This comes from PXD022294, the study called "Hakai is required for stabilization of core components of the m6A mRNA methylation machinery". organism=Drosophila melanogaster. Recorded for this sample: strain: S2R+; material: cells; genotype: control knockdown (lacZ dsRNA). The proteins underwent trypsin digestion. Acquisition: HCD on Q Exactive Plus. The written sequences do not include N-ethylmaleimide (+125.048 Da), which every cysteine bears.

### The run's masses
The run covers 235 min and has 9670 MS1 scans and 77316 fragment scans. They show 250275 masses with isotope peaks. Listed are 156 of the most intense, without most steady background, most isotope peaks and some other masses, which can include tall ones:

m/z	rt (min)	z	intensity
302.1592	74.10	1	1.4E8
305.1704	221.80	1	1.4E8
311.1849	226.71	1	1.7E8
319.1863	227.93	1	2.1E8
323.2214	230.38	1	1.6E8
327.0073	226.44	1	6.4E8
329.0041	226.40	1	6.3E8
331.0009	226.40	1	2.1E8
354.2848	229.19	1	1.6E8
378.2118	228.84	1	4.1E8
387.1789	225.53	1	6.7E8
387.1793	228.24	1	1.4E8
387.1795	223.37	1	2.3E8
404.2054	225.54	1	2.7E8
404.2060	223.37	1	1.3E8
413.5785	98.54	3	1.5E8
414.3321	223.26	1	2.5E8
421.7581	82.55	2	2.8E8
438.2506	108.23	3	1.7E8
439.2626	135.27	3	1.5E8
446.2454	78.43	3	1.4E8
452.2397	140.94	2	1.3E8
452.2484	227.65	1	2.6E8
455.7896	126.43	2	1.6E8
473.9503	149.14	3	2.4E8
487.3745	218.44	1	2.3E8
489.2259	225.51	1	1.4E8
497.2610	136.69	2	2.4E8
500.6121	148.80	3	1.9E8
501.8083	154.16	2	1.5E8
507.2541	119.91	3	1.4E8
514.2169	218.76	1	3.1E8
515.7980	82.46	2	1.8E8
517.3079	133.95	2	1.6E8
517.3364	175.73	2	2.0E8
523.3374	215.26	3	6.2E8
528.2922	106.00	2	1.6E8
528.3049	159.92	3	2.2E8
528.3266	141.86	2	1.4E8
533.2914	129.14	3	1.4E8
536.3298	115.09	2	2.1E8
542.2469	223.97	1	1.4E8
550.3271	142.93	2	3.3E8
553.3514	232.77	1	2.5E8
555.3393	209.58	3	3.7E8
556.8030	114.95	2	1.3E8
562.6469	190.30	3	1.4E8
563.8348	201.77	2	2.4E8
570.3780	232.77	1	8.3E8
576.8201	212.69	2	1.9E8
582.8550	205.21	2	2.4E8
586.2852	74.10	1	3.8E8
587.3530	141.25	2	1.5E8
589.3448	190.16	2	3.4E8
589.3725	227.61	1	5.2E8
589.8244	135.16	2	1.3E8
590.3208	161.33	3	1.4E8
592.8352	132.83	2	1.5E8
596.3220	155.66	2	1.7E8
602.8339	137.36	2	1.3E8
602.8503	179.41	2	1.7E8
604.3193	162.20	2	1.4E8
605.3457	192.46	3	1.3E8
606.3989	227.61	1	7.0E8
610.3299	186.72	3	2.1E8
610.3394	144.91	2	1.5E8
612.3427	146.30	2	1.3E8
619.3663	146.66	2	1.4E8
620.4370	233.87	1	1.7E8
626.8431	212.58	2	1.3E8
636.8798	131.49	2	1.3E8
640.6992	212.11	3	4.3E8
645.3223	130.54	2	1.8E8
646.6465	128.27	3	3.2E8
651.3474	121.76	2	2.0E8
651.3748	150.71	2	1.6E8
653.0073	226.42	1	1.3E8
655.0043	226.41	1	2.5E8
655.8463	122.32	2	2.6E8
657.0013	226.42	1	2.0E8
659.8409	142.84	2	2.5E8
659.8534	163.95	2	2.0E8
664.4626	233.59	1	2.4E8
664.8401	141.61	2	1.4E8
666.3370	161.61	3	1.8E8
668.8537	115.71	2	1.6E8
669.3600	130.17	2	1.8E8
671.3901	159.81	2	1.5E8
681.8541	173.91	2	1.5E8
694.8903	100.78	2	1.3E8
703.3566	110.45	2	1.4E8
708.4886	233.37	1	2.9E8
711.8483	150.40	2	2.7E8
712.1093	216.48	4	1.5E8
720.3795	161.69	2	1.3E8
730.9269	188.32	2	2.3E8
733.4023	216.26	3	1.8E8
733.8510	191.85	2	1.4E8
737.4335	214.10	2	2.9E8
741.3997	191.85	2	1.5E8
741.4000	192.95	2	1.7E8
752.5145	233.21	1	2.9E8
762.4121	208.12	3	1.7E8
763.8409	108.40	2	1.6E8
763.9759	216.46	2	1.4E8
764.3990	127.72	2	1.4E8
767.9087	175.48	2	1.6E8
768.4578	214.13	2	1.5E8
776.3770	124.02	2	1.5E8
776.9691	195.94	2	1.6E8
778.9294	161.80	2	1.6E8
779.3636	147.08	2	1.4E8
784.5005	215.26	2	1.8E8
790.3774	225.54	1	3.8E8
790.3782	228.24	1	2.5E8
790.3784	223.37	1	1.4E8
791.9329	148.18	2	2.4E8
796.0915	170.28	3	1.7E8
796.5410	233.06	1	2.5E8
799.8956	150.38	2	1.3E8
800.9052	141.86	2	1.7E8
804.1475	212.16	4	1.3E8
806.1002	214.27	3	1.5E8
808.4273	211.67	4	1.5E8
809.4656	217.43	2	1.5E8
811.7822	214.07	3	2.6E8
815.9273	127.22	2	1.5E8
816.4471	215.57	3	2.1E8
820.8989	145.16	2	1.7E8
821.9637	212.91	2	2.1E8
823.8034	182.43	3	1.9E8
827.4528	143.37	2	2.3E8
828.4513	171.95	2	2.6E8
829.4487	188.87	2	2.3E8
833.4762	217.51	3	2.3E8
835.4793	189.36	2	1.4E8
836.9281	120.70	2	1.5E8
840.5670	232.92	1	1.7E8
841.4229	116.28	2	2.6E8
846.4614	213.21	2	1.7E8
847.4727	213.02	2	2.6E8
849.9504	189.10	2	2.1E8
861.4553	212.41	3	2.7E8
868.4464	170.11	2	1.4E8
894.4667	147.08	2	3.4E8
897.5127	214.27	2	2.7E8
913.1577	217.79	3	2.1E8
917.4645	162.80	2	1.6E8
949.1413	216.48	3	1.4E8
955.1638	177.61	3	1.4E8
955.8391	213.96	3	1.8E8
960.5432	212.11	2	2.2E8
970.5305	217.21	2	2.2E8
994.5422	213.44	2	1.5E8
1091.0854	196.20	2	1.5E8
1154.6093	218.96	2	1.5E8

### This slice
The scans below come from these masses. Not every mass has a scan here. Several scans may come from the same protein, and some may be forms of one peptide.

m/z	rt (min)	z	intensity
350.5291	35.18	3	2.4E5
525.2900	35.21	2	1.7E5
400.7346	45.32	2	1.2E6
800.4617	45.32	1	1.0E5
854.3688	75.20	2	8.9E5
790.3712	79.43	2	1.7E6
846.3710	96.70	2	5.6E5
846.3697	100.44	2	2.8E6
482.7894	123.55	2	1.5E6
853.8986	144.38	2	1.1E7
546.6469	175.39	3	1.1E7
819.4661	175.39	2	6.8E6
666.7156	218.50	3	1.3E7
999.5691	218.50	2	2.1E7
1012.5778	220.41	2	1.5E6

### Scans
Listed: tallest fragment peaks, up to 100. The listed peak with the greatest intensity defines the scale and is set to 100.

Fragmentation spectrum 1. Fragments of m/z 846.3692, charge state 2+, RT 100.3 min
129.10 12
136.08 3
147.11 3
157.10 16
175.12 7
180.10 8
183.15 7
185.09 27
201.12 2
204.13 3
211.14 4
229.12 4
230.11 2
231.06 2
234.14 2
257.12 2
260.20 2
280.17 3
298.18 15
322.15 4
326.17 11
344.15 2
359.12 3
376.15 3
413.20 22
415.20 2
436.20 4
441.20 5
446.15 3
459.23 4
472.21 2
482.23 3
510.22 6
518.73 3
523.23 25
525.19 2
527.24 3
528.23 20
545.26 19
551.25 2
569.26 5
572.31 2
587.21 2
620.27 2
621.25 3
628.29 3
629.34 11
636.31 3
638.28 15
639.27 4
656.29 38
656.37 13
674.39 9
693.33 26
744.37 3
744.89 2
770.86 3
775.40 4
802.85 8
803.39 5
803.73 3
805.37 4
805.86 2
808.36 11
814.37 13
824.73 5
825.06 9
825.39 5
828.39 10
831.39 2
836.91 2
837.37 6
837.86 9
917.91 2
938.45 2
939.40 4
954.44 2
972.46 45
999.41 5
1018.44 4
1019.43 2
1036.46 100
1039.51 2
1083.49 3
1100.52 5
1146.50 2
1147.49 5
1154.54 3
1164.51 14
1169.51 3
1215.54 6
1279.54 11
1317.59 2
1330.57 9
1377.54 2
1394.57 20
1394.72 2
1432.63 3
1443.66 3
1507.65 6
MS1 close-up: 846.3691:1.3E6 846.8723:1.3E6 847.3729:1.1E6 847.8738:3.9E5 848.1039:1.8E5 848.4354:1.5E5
Annotated peaks: a2 (157.10), y1 (175.12), internal-PI-CO (183.15), b2 (185.09), internal-IS (201.12), internal-PI (211.14), internal-ID (229.12), internal-DD (231.06), b3-H2O (280.17), b3 (298.18), y2 (322.15), internal-PID (326.17), internal-IDD (344.15), internal-DDQ (359.12), b4 (413.20), y3 (436.20), internal-PIDD (441.20), y4-CH4SO (459.23), internal-IDDQ (472.21), b5-H2O (510.22), y9++ (518.73), y4 (523.23), b5 (528.23), internal-PIDDQ (569.26), y5-CH4SO (572.31), a6 (628.29), y6-CH4SO (629.34), y5 (636.31), b6-H2O (638.28), b6-NH3 (639.27), b6 (656.29), y6 (693.33), y7-CH4SO (744.37), y14-CH4SO++ (770.86), y14++ (802.85), y7 (808.36), prec-CH4SO++ (814.37), prec-H2O++ (837.37), prec-NH3++ (837.86), y8 (939.40), y9-CH4SO (972.46), b9 (999.41), y9-H2O (1018.44), y9-NH3 (1019.43), y9 (1036.46), y10-CH4SO (1100.52), y10-H2O (1146.50), y10-NH3 (1147.49), y10 (1164.51), b11 (1169.51), y11-CH4SO (1215.54), y11 (1279.54), y12-CH4SO (1330.57), y12-NH3 (1377.54), y12 (1394.57), y13-CH4SO (1443.66), y13 (1507.65)
ID: SPIDDQPMDGISNM[Oxidation]R, confident
Probable second peptide in the scan: LM[Oxidation]DYDTYSANDAIGK, 2+, precursor 846.87. Ions: y1 (147.11), y2 (204.13), b3 (376.15), y8 (775.40), y9 (938.45), y10 (1039.51), y11 (1154.54), y12 (1317.59), y13 (1432.63)

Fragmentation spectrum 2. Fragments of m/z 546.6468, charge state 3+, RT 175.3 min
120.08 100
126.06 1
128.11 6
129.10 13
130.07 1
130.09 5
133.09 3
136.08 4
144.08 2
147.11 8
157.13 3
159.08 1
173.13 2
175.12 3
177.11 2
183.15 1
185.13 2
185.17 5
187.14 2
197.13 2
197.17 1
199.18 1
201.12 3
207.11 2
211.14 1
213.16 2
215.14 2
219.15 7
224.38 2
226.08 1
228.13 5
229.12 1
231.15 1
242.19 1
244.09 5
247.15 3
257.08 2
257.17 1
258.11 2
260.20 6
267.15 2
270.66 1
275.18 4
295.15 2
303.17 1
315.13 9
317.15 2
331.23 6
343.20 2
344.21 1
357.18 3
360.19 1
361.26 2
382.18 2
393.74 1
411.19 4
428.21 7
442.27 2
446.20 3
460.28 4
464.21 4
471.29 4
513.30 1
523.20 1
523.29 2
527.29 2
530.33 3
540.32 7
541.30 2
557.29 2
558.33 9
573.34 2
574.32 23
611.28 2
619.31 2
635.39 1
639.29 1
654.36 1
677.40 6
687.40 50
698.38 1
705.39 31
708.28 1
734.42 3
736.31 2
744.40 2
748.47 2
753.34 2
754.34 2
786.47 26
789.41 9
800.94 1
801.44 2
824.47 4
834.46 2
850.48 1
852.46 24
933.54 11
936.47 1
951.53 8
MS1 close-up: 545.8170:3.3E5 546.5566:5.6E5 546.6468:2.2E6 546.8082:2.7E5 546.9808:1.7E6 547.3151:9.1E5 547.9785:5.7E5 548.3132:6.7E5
Annotated peaks: imm. F (120.08), y1-H2O (129.10), y1-NH3 (130.09), y1 (147.11), internal-AL-CO (157.13), internal-TG (159.08), internal-AL (185.13), internal-VL-CO (185.17), internal-IT-CO (187.14), internal-IT-H2O (197.13), internal-VL (213.16), internal-IT (215.14), internal-FV-CO (219.15), internal-NE-H2O (226.08), internal-LN (228.13), b2 (242.19), internal-NE (244.09), internal-FV (247.15), y2 (260.20), internal-FF-CO (267.15), b6-H2O++ (270.66), internal-FF (295.15), internal-NEA (315.13), internal-TGAS (317.15), y3 (331.23), internal-ITGA (343.20), y6++ (344.21), internal-LNE (357.18), internal-SFF (382.18), y7++ (393.74), internal-LNEA (428.21), y4-H2O (442.27), y4 (460.28), b5 (471.29), a6 (530.33), b6-H2O (540.32), b6-NH3 (541.30), y5-NH3 (557.29), b6 (558.33), y5 (574.32), b12++ (654.36), a7 (677.40), y6 (687.40), b7 (705.39), y7 (786.47), a8 (824.47), b8-H2O (834.46), b8 (852.46), y8 (933.54), b9 (951.53)
ID: KITGASFFVLNEALK, confident

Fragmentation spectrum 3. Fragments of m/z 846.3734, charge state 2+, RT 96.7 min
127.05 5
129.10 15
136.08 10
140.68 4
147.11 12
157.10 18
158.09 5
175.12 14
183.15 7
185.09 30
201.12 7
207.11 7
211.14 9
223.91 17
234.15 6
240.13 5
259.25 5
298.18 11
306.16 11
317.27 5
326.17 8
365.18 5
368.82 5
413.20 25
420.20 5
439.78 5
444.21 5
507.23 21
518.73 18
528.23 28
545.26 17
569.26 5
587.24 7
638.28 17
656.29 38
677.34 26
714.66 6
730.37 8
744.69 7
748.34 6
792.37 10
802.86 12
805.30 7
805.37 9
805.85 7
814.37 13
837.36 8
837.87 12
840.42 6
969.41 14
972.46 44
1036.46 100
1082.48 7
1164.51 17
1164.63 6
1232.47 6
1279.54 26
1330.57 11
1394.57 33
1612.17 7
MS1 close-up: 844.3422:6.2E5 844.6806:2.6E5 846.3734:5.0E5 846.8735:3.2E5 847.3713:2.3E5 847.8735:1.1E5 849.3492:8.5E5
The same precursor as scan 1, but 4 min earlier. A modification may sit on another residue here, which would move the fragments between the two sites. The peaks in common include scan 1's b6, y1, y9, y9++, y10, y11, y12 and y14++.
Annotated peaks: a2 (157.10), y1-NH3 (158.09), y1 (175.12), internal-PI-CO (183.15), b2 (185.09), internal-IS (201.12), internal-PI (211.14), b3 (298.18), y2 (306.16), internal-PID (326.17), b4 (413.20), y3 (420.20), y4 (507.23), y9++ (518.73), b5 (528.23), internal-PIDDQ (569.26), b6-H2O (638.28), b6 (656.29), y6 (677.34), y7 (792.37), y14++ (802.86), prec-CH4SO++ (814.37), prec-H2O++ (837.36), prec-NH3++ (837.87), y9-CH4SO (972.46), y9 (1036.46), y10 (1164.51), y11 (1279.54), y12-CH4SO (1330.57), y12 (1394.57)
ID: SPIDDQPM[Oxidation]DGISNMR, confident

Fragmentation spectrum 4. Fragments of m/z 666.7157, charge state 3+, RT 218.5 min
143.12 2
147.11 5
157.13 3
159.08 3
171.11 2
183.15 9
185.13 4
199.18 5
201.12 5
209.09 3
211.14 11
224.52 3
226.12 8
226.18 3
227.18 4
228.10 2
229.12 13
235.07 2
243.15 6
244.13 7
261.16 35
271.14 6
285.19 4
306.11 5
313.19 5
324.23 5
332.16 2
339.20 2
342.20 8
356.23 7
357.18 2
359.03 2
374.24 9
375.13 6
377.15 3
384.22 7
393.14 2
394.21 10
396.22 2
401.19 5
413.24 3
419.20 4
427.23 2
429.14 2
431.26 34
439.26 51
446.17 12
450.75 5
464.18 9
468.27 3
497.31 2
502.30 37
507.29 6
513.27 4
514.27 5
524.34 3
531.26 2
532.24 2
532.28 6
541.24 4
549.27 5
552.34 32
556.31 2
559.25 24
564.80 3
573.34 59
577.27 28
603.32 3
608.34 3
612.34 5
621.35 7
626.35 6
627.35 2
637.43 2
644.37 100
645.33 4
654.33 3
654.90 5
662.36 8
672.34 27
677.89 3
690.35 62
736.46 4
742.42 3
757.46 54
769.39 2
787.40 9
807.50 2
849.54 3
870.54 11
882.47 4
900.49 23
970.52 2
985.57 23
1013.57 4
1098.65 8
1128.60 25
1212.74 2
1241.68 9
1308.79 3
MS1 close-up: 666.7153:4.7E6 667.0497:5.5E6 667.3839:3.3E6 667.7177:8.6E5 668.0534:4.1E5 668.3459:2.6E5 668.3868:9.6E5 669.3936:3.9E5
Annotated peaks: internal-GI-CO (143.12), y1 (147.11), internal-AL-CO (157.13), b2 (159.08), internal-GI (171.11), internal-LP-CO (183.15), internal-AL (185.13), internal-LL-CO (199.18), internal-LD-CO (201.12), internal-LP (211.14), internal-LL (227.18), b3-H2O (228.10), internal-LD (229.12), internal-SM[Oxidation] (235.07), y2-H2O (243.15), y2-NH3 (244.13), y2 (261.16), internal-AAAG (271.14), internal-ASM[Oxidation] (306.11), internal-AAGI (313.19), internal-LLP (324.23), internal-M[Oxidation]AL (332.16), internal-LLD (342.20), y3-H2O (356.23), y3 (374.24), b4-H2O (375.13), internal-ASM[Oxidation]A (377.15), b4 (393.14), internal-DLLA (413.24), internal-SM[Oxidation]AL (419.20), y4 (431.26), internal-PLLD (439.26), b5-H2O (446.17), b5 (464.18), y5 (502.30), b6-CH4SO (513.27), a6 (549.27), internal-PLLDL (552.34), y6-NH3 (556.31), b6-H2O (559.25), y6 (573.34), b6 (577.27), b7-CH4SO (626.35), y7-NH3 (627.35), y7 (644.37), y13++ (654.90), a7 (662.36), b7-H2O (672.34), b7 (690.35), y8 (757.46), b8-H2O (769.39), b8 (787.40), y9 (870.54), b9-H2O (882.47), b9 (900.49), y10 (985.57), b10 (1013.57), y11 (1098.65), b11 (1128.60), b12 (1241.68), y13 (1308.79)
ID: SASM[Oxidation]ALLPLLDLLAAAGINK, confident

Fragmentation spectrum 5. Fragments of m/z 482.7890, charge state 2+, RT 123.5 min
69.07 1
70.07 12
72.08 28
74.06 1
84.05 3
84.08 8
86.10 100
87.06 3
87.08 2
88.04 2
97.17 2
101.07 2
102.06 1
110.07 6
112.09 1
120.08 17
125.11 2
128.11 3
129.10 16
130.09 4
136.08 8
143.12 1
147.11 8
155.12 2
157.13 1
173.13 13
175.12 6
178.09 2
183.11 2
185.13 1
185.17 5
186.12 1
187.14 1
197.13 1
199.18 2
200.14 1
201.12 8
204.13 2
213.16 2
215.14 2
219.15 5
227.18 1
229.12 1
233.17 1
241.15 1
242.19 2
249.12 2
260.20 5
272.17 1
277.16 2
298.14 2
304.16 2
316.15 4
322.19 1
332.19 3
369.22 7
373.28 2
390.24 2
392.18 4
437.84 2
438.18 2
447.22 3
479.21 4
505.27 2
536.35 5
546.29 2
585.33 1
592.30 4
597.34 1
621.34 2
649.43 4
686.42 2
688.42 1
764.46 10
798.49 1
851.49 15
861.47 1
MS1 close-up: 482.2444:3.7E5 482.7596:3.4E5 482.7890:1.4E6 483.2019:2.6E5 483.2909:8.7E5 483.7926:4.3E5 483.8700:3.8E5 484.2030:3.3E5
Annotated peaks: imm. K-NH3 (84.08), imm. L/I (86.10), imm. D (88.04), y1-H2O (129.10), y1-NH3 (130.09), imm. Y (136.08), y1 (147.11), a2 (173.13), b2-H2O (183.11), internal-II-CO (199.18), b2 (201.12), internal-II (227.18), internal-DI (229.12), y2-H2O (242.19), y2 (260.20), internal-IY (277.16), b3-H2O (298.14), b3 (316.15), y3 (373.28), internal-IYI (390.24), internal-DIY (392.18), internal-SDIY (479.21), internal-DIYI (505.27), y4 (536.35), b5 (592.30), y5 (649.43), y6 (764.46), y7 (851.49)
ID: LSDIYIIK, confident

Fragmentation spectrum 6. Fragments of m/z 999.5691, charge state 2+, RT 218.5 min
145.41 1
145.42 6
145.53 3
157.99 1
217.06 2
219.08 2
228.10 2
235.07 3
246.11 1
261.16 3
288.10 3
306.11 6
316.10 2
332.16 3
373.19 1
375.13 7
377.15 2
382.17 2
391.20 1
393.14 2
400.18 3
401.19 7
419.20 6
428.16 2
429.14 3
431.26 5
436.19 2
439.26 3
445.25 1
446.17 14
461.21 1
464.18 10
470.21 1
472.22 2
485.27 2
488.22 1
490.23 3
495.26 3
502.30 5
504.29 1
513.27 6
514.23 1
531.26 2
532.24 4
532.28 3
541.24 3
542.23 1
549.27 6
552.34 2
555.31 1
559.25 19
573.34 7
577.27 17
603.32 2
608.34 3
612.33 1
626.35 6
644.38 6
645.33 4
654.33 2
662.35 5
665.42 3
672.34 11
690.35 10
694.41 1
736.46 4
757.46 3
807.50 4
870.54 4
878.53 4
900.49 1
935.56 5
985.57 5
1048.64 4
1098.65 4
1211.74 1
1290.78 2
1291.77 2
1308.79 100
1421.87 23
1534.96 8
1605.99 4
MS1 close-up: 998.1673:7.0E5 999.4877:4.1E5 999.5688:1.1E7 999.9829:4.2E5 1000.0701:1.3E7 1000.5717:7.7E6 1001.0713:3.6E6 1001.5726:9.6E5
Same neutral mass as scan 4, at another charge and at about the same time. The peaks in common include scan 4's y5, y6, y7, y8, y9, y10, y11 and y13.
Annotated peaks: internal-SM[Oxidation]-H2O (217.06), internal-M[Oxidation]A (219.08), b3-H2O (228.10), internal-SM[Oxidation] (235.07), b3 (246.11), y2 (261.16), internal-ASM[Oxidation]-H2O (288.10), internal-ASM[Oxidation] (306.11), internal-M[Oxidation]AL (332.16), b4-H2O (375.13), internal-ASM[Oxidation]A (377.15), b4 (393.14), b5-CH4SO (400.18), internal-SM[Oxidation]AL (419.20), y4 (431.26), a5 (436.19), internal-PLLD (439.26), internal-M[Oxidation]ALL (445.25), b5-H2O (446.17), b5 (464.18), y5-NH3 (485.27), y5 (502.30), b6-CH4SO (513.27), a6 (549.27), internal-PLLDL (552.34), b6-H2O (559.25), y6 (573.34), b6 (577.27), b7-CH4SO (626.35), y7 (644.38), a7 (662.35), internal-PLLDLL (665.42), b7-H2O (672.34), b7 (690.35), y8 (757.46), y9 (870.54), b9 (900.49), y10 (985.57), y11 (1098.65), y12 (1211.74), y13-H2O (1290.78), y13-NH3 (1291.77), y13 (1308.79), y14 (1421.87), y15 (1534.96), y16 (1605.99)
ID: SASM[Oxidation]ALLPLLDLLAAAGINK, confident

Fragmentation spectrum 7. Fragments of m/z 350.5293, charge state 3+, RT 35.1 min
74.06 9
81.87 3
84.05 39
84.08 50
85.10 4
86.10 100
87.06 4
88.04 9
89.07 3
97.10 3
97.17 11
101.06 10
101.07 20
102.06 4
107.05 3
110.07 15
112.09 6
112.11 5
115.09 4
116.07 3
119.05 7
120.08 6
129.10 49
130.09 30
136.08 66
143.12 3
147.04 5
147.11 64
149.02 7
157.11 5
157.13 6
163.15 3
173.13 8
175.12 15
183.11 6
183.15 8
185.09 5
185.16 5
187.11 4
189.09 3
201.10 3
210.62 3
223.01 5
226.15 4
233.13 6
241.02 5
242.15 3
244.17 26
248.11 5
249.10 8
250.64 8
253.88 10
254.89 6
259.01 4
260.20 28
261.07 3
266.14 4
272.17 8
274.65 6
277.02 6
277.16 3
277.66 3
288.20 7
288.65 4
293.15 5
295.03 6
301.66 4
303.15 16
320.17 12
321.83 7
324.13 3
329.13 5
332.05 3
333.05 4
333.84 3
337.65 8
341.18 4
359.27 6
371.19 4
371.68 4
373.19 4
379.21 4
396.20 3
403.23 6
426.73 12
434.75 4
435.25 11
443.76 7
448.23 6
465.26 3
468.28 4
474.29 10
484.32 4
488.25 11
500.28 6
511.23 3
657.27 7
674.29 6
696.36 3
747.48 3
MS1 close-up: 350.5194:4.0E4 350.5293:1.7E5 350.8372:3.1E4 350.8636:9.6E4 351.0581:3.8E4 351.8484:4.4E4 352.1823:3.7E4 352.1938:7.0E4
Annotated peaks: y1++ (74.06), imm. Q-NH3 (84.05), imm. K-NH3 (84.08), imm. L/I (86.10), imm. D (88.04), imm. Q (101.07), imm. R-NH3 (112.09), y1-H2O (129.10), y1-NH3 (130.09), imm. Y (136.08), y1 (147.11), y2 (260.20), b4++ (288.65), b2-NH3 (303.15), b2 (320.17), b5-NH3++ (337.65), y3 (359.27), y7-H2O++ (434.75), y7-NH3++ (435.25), y7++ (443.76), b3 (448.23), y4 (474.29), b5-NH3 (674.29)
ID: YRQQDVIK, confident

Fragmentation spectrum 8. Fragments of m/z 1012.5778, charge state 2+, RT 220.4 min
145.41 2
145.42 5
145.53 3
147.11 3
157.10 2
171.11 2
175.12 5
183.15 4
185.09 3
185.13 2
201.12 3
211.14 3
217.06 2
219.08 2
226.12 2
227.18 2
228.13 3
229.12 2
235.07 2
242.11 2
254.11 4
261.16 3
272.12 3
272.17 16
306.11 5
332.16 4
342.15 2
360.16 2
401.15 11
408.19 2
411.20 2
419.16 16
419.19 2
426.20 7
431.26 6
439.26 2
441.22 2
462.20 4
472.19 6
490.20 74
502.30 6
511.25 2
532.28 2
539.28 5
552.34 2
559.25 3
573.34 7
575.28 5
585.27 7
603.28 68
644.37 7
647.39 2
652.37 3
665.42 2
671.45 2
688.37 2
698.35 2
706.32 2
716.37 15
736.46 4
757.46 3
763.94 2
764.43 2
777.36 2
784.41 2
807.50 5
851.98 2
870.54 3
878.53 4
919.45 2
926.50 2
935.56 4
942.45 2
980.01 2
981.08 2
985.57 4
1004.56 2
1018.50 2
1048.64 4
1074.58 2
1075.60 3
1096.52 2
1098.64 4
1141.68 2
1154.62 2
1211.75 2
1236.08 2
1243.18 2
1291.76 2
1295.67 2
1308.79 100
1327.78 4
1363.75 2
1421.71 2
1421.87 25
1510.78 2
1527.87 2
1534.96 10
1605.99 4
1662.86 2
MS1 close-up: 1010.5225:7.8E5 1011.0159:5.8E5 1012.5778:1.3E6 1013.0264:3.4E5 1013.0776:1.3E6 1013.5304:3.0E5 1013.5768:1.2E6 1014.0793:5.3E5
Against scan 4, this peptide measures about 26.02 Da heavier. Shared peaks include scan 4's y5, y6, y7, y8, y9, y10, y11 and y13. Shifted by that mass: scan 4's b2 to 185.09, b4 to 419.16, b5 to 490.20, b6 to 603.28, b7 to 716.37.
Annotated peaks: y1 (147.11), a2 (157.10), internal-GI (171.11), internal-LP-CO (183.15), b2 (185.09), internal-AL (185.13), internal-LD-CO (201.12), internal-LP (211.14), internal-SM[Oxidation]-H2O (217.06), internal-M[Oxidation]A (219.08), internal-LL (227.18), internal-IN (228.13), internal-LD (229.12), internal-SM[Oxidation] (235.07), b3-H2O (254.11), y2 (261.16), b3 (272.12), internal-ASM[Oxidation] (306.11), internal-M[Oxidation]AL (332.16), b4-H2O (401.15), b4 (419.16), internal-SM[Oxidation]AL (419.19), b5-CH4SO (426.20), y4 (431.26), internal-PLLD (439.26), a5 (462.20), b5-H2O (472.19), b5 (490.20), y5 (502.30), b6-CH4SO (539.28), internal-PLLDL (552.34), y6 (573.34), a6 (575.28), b6-H2O (585.27), b6 (603.28), y7 (644.37), b7-CH4SO (652.37), internal-PLLDLL (665.42), a7 (688.37), b7-H2O (698.35), b7 (716.37), y8 (757.46), y9 (870.54), b9 (926.50), y10 (985.57), y11 (1098.64), b11 (1154.62), y13-NH3 (1291.76), y13 (1308.79), y14 (1421.87), y15 (1534.96), y16 (1605.99)
ID: [Delta:H(2)C(2)]-SASM[Oxidation]ALLPLLDLLAAAGINK, fairly confident

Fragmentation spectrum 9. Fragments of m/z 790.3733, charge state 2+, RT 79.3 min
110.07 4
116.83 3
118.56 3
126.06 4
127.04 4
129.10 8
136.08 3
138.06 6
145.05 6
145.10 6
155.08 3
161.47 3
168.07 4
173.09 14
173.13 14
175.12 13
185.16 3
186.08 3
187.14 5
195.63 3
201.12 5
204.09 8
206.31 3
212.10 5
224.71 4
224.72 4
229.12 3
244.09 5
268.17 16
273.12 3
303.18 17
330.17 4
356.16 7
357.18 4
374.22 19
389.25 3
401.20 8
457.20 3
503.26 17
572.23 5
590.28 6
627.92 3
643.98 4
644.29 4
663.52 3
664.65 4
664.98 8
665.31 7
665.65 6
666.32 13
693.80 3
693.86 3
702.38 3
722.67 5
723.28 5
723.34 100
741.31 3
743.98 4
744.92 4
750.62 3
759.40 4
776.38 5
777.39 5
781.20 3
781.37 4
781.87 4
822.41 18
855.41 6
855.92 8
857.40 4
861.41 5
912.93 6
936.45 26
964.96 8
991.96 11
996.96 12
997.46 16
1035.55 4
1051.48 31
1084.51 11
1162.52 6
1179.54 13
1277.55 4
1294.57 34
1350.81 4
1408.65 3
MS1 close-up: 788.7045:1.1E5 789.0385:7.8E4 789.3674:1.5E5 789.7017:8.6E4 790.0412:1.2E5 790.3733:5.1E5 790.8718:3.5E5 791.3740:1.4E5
Annotated peaks: imm. Y (136.08), a2 (145.10), b2-H2O (155.08), b2 (173.09), y1 (175.12), internal-LD-CO (201.12), internal-LD (229.12), internal-DQ (244.09), b3-H2O (268.17), y3 (303.18), internal-TLD (330.17), internal-LDQ (357.18), y4 (374.22), b4 (401.20), internal-QDNV (457.20), y5 (503.26), y11++ (590.28), b6 (644.29), y6 (666.32), y7 (723.34), b7-NH3 (741.31), prec-H2O++ (781.37), prec-H2O++ isotope (781.87), y8 (822.41), b8 (857.40), y9 (936.45), y10 (1051.48), y11-NH3 (1162.52), y11 (1179.54), b12 (1277.55), y12 (1294.57)
ID: ATLDQDNVGYEAGAR, confident

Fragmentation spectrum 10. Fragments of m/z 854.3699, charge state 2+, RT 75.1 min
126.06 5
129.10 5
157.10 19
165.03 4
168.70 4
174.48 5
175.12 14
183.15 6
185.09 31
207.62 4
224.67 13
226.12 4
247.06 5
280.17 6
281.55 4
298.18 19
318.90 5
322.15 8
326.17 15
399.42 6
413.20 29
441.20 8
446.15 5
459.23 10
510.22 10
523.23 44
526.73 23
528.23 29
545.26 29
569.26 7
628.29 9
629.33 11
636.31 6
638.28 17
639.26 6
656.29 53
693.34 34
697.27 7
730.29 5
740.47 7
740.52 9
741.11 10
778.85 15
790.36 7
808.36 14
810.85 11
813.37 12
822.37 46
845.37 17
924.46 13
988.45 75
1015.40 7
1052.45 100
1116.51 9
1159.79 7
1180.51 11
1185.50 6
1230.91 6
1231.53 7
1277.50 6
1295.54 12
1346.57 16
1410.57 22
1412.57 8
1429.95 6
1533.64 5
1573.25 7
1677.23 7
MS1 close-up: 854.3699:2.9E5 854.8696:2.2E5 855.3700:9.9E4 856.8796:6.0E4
Relative to scan 3, the neutral mass is about 15.99 Da heavier. Recurring here: scan 3's b2, b3, b4, b5, b6 and y1. Moved by the same mass: scan 3's y2 to 322.15, y4 to 523.23, y6 to 693.34, y7 to 808.36, y9 to 1052.45.
Annotated peaks: a2 (157.10), y1 (175.12), b2 (185.09), internal-QP (226.12), b3-H2O (280.17), b3 (298.18), y2 (322.15), internal-PID (326.17), b4 (413.20), internal-PIDD (441.20), y4-CH4SO (459.23), b5-H2O (510.22), y4 (523.23), y9++ (526.73), b5 (528.23), internal-PIDDQ (569.26), a6 (628.29), y6-CH4SO (629.33), y5 (636.31), b6-H2O (638.28), b6-NH3 (639.26), b6 (656.29), y6 (693.34), y12-NH3++ (697.27), y14-CH4SO++ (778.85), y7 (808.36), y14++ (810.85), prec-CH4SO++ (822.37), prec-H2O++ (845.37), y9-CH4SO (988.45), b9 (1015.40), y9 (1052.45), y10-CH4SO (1116.51), y10 (1180.51), b11 (1185.50), y11-CH4SO (1231.53), y11 (1295.54), y12-CH4SO (1346.57), y12 (1410.57)
ID: SPIDDQPM[Oxidation]DGISNM[Oxidation]R, confident

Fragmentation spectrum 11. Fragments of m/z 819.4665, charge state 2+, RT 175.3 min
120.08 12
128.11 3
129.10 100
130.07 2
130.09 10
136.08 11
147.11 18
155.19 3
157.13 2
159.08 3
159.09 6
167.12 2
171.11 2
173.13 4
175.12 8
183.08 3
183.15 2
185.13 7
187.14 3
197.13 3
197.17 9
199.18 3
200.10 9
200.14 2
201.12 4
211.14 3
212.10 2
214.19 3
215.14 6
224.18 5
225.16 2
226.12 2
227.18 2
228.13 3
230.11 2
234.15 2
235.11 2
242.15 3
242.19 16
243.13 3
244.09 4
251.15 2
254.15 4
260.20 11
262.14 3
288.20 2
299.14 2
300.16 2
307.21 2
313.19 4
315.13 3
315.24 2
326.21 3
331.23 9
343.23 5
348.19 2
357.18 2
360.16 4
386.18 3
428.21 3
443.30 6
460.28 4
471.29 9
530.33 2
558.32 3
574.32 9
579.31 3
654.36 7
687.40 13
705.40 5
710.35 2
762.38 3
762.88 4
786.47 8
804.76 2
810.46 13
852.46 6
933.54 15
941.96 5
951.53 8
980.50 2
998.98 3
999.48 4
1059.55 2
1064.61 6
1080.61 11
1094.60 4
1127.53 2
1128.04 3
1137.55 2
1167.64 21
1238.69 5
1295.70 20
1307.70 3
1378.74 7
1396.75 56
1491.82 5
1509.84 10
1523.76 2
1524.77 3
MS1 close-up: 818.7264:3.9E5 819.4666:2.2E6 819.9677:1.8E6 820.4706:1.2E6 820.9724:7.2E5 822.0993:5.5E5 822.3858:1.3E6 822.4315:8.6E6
Same neutral mass as scan 2, in a different charge state and at about the same time. Recurring here: that scan's y1, y2, y3, y4, y5, y6, y7 and y8.
Annotated peaks: imm. F (120.08), y1-H2O (129.10), y1-NH3 (130.09), y1 (147.11), internal-AL-CO (157.13), internal-TG (159.08), internal-AL (185.13), internal-IT-CO (187.14), internal-IT-H2O (197.13), internal-LN-CO (200.14), internal-TGA-H2O (212.10), a2 (214.19), internal-IT (215.14), b2-H2O (224.18), b2-NH3 (225.16), internal-LN (228.13), internal-TGA (230.11), internal-SF (235.11), b2 (242.19), internal-NE (244.09), y2 (260.20), internal-NEA (315.13), a3 (315.24), b3-NH3 (326.21), y3 (331.23), b3 (343.23), internal-LNE (357.18), internal-LNEA (428.21), a5 (443.30), y4 (460.28), b5 (471.29), a6 (530.33), b6 (558.32), y5 (574.32), b12++ (654.36), y6 (687.40), b7 (705.40), y7 (786.47), prec-H2O++ (810.46), b8 (852.46), y8 (933.54), b9 (951.53), b10 (1064.61), y9 (1080.61), y10 (1167.64), y11 (1238.69), y12 (1295.70), b12 (1307.70), b13 (1378.74), y13 (1396.75), b14 (1491.82), y14 (1509.84)
ID: KITGASFFVLNEALK, confident

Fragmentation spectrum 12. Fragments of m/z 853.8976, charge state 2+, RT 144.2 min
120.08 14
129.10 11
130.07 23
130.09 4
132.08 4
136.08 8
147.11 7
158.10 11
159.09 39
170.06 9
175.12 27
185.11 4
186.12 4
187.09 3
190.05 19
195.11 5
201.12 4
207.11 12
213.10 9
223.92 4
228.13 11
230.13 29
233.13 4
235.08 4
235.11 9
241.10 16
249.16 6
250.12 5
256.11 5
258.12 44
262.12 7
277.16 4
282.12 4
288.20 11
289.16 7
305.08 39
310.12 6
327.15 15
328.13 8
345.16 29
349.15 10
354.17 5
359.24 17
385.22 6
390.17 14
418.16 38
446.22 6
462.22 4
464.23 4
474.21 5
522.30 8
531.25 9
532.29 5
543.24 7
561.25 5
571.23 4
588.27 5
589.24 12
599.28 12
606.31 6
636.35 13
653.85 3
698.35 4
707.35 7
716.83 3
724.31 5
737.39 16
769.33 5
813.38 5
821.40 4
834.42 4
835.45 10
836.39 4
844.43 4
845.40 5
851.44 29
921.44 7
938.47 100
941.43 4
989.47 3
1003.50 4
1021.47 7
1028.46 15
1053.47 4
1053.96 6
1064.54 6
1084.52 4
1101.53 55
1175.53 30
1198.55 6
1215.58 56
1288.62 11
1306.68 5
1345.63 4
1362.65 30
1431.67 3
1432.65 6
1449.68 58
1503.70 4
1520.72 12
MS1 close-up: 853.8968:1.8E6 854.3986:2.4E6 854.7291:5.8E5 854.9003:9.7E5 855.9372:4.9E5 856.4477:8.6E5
Annotated peaks: imm. F (120.08), imm. Y (136.08), imm. W (159.09), y1 (175.12), internal-SF-CO (207.11), a2 (230.13), internal-SF (235.11), b2 (258.12), internal-FN (262.12), y2 (288.20), b3-H2O (327.15), b3 (345.16), internal-SFN (349.15), y3 (359.24), b4-H2O (474.21), y4 (522.30), b5-NH3 (589.24), y10-H2O++ (599.28), y5 (636.35), y12-NH3++ (716.83), y6 (737.39), b6 (769.33), y7-NH3 (834.42), y7 (851.44), y8-NH3 (921.44), y8 (938.47), y9-NH3 (1084.52), y9 (1101.53), y10-NH3 (1198.55), y10 (1215.58), y11 (1362.65), y12-H2O (1431.67), y12-NH3 (1432.65), y12 (1449.68), y13-NH3 (1503.70), y13 (1520.72)
ID: WASFNYSNTNYAIR, confident

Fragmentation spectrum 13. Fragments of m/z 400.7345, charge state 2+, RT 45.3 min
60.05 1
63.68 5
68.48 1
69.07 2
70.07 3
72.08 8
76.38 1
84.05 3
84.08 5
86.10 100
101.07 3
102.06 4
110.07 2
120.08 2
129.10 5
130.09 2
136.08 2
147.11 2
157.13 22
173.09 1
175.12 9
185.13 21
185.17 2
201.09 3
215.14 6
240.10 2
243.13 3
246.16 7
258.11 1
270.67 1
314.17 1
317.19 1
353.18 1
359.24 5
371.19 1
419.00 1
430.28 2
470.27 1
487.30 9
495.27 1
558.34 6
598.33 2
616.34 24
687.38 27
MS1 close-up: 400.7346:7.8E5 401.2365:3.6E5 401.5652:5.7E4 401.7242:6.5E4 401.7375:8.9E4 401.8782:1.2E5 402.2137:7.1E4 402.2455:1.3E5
Annotated peaks: imm. E-H2O (84.05), imm. L/I (86.10), imm. Q (101.07), imm. E (102.06), a2 (157.13), internal-AE-CO (173.09), y1 (175.12), b2 (185.13), internal-AE (201.09), internal-EQ-H2O (240.10), y2 (246.16), internal-EQ (258.11), b3 (314.17), internal-EQL-H2O (353.18), y3 (359.24), internal-EQL (371.19), y4-NH3 (470.27), y4 (487.30), y5-H2O (598.33), y5 (616.34), y6 (687.38)
ID: IAEQLAR, confident

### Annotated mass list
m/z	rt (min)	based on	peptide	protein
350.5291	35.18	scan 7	YRQQDVIK	Sara
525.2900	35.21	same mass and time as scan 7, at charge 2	YRQQDVIK	Sara
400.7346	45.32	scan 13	IAEQLAR	Sara
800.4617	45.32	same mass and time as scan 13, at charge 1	IAEQLAR	Sara
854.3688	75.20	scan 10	SPIDDQPM[Oxidation]DGISNM[Oxidation]R	Sara
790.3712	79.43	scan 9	ATLDQDNVGYEAGAR	Sara
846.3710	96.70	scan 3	SPIDDQPM[Oxidation]DGISNMR	Sara
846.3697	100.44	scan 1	SPIDDQPMDGISNM[Oxidation]R	Sara
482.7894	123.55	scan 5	LSDIYIIK	Sara
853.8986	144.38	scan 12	WASFNYSNTNYAIR	Sara
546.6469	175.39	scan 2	KITGASFFVLNEALK	Sara
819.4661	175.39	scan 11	KITGASFFVLNEALK	Sara
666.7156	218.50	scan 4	SASM[Oxidation]ALLPLLDLLAAAGINK	Sara
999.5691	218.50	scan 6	SASM[Oxidation]ALLPLLDLLAAAGINK	Sara
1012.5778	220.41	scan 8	[Delta:H(2)C(2)]-SASM[Oxidation]ALLPLLDLLAAAGINK	Sara

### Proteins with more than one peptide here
- Scans 1, 2, 3, 4, 5, 6, 7, 8, 9, 10, 11, 12 and 13: 8 peptides of Zinc finger FYVE domain-containing protein (Sara, Q960V6). These scans cover residues 1053-1060, 1113-1127, 1199-1213, 1217-1238, 1256-1282 and 1287-1301 of its 1343 residues.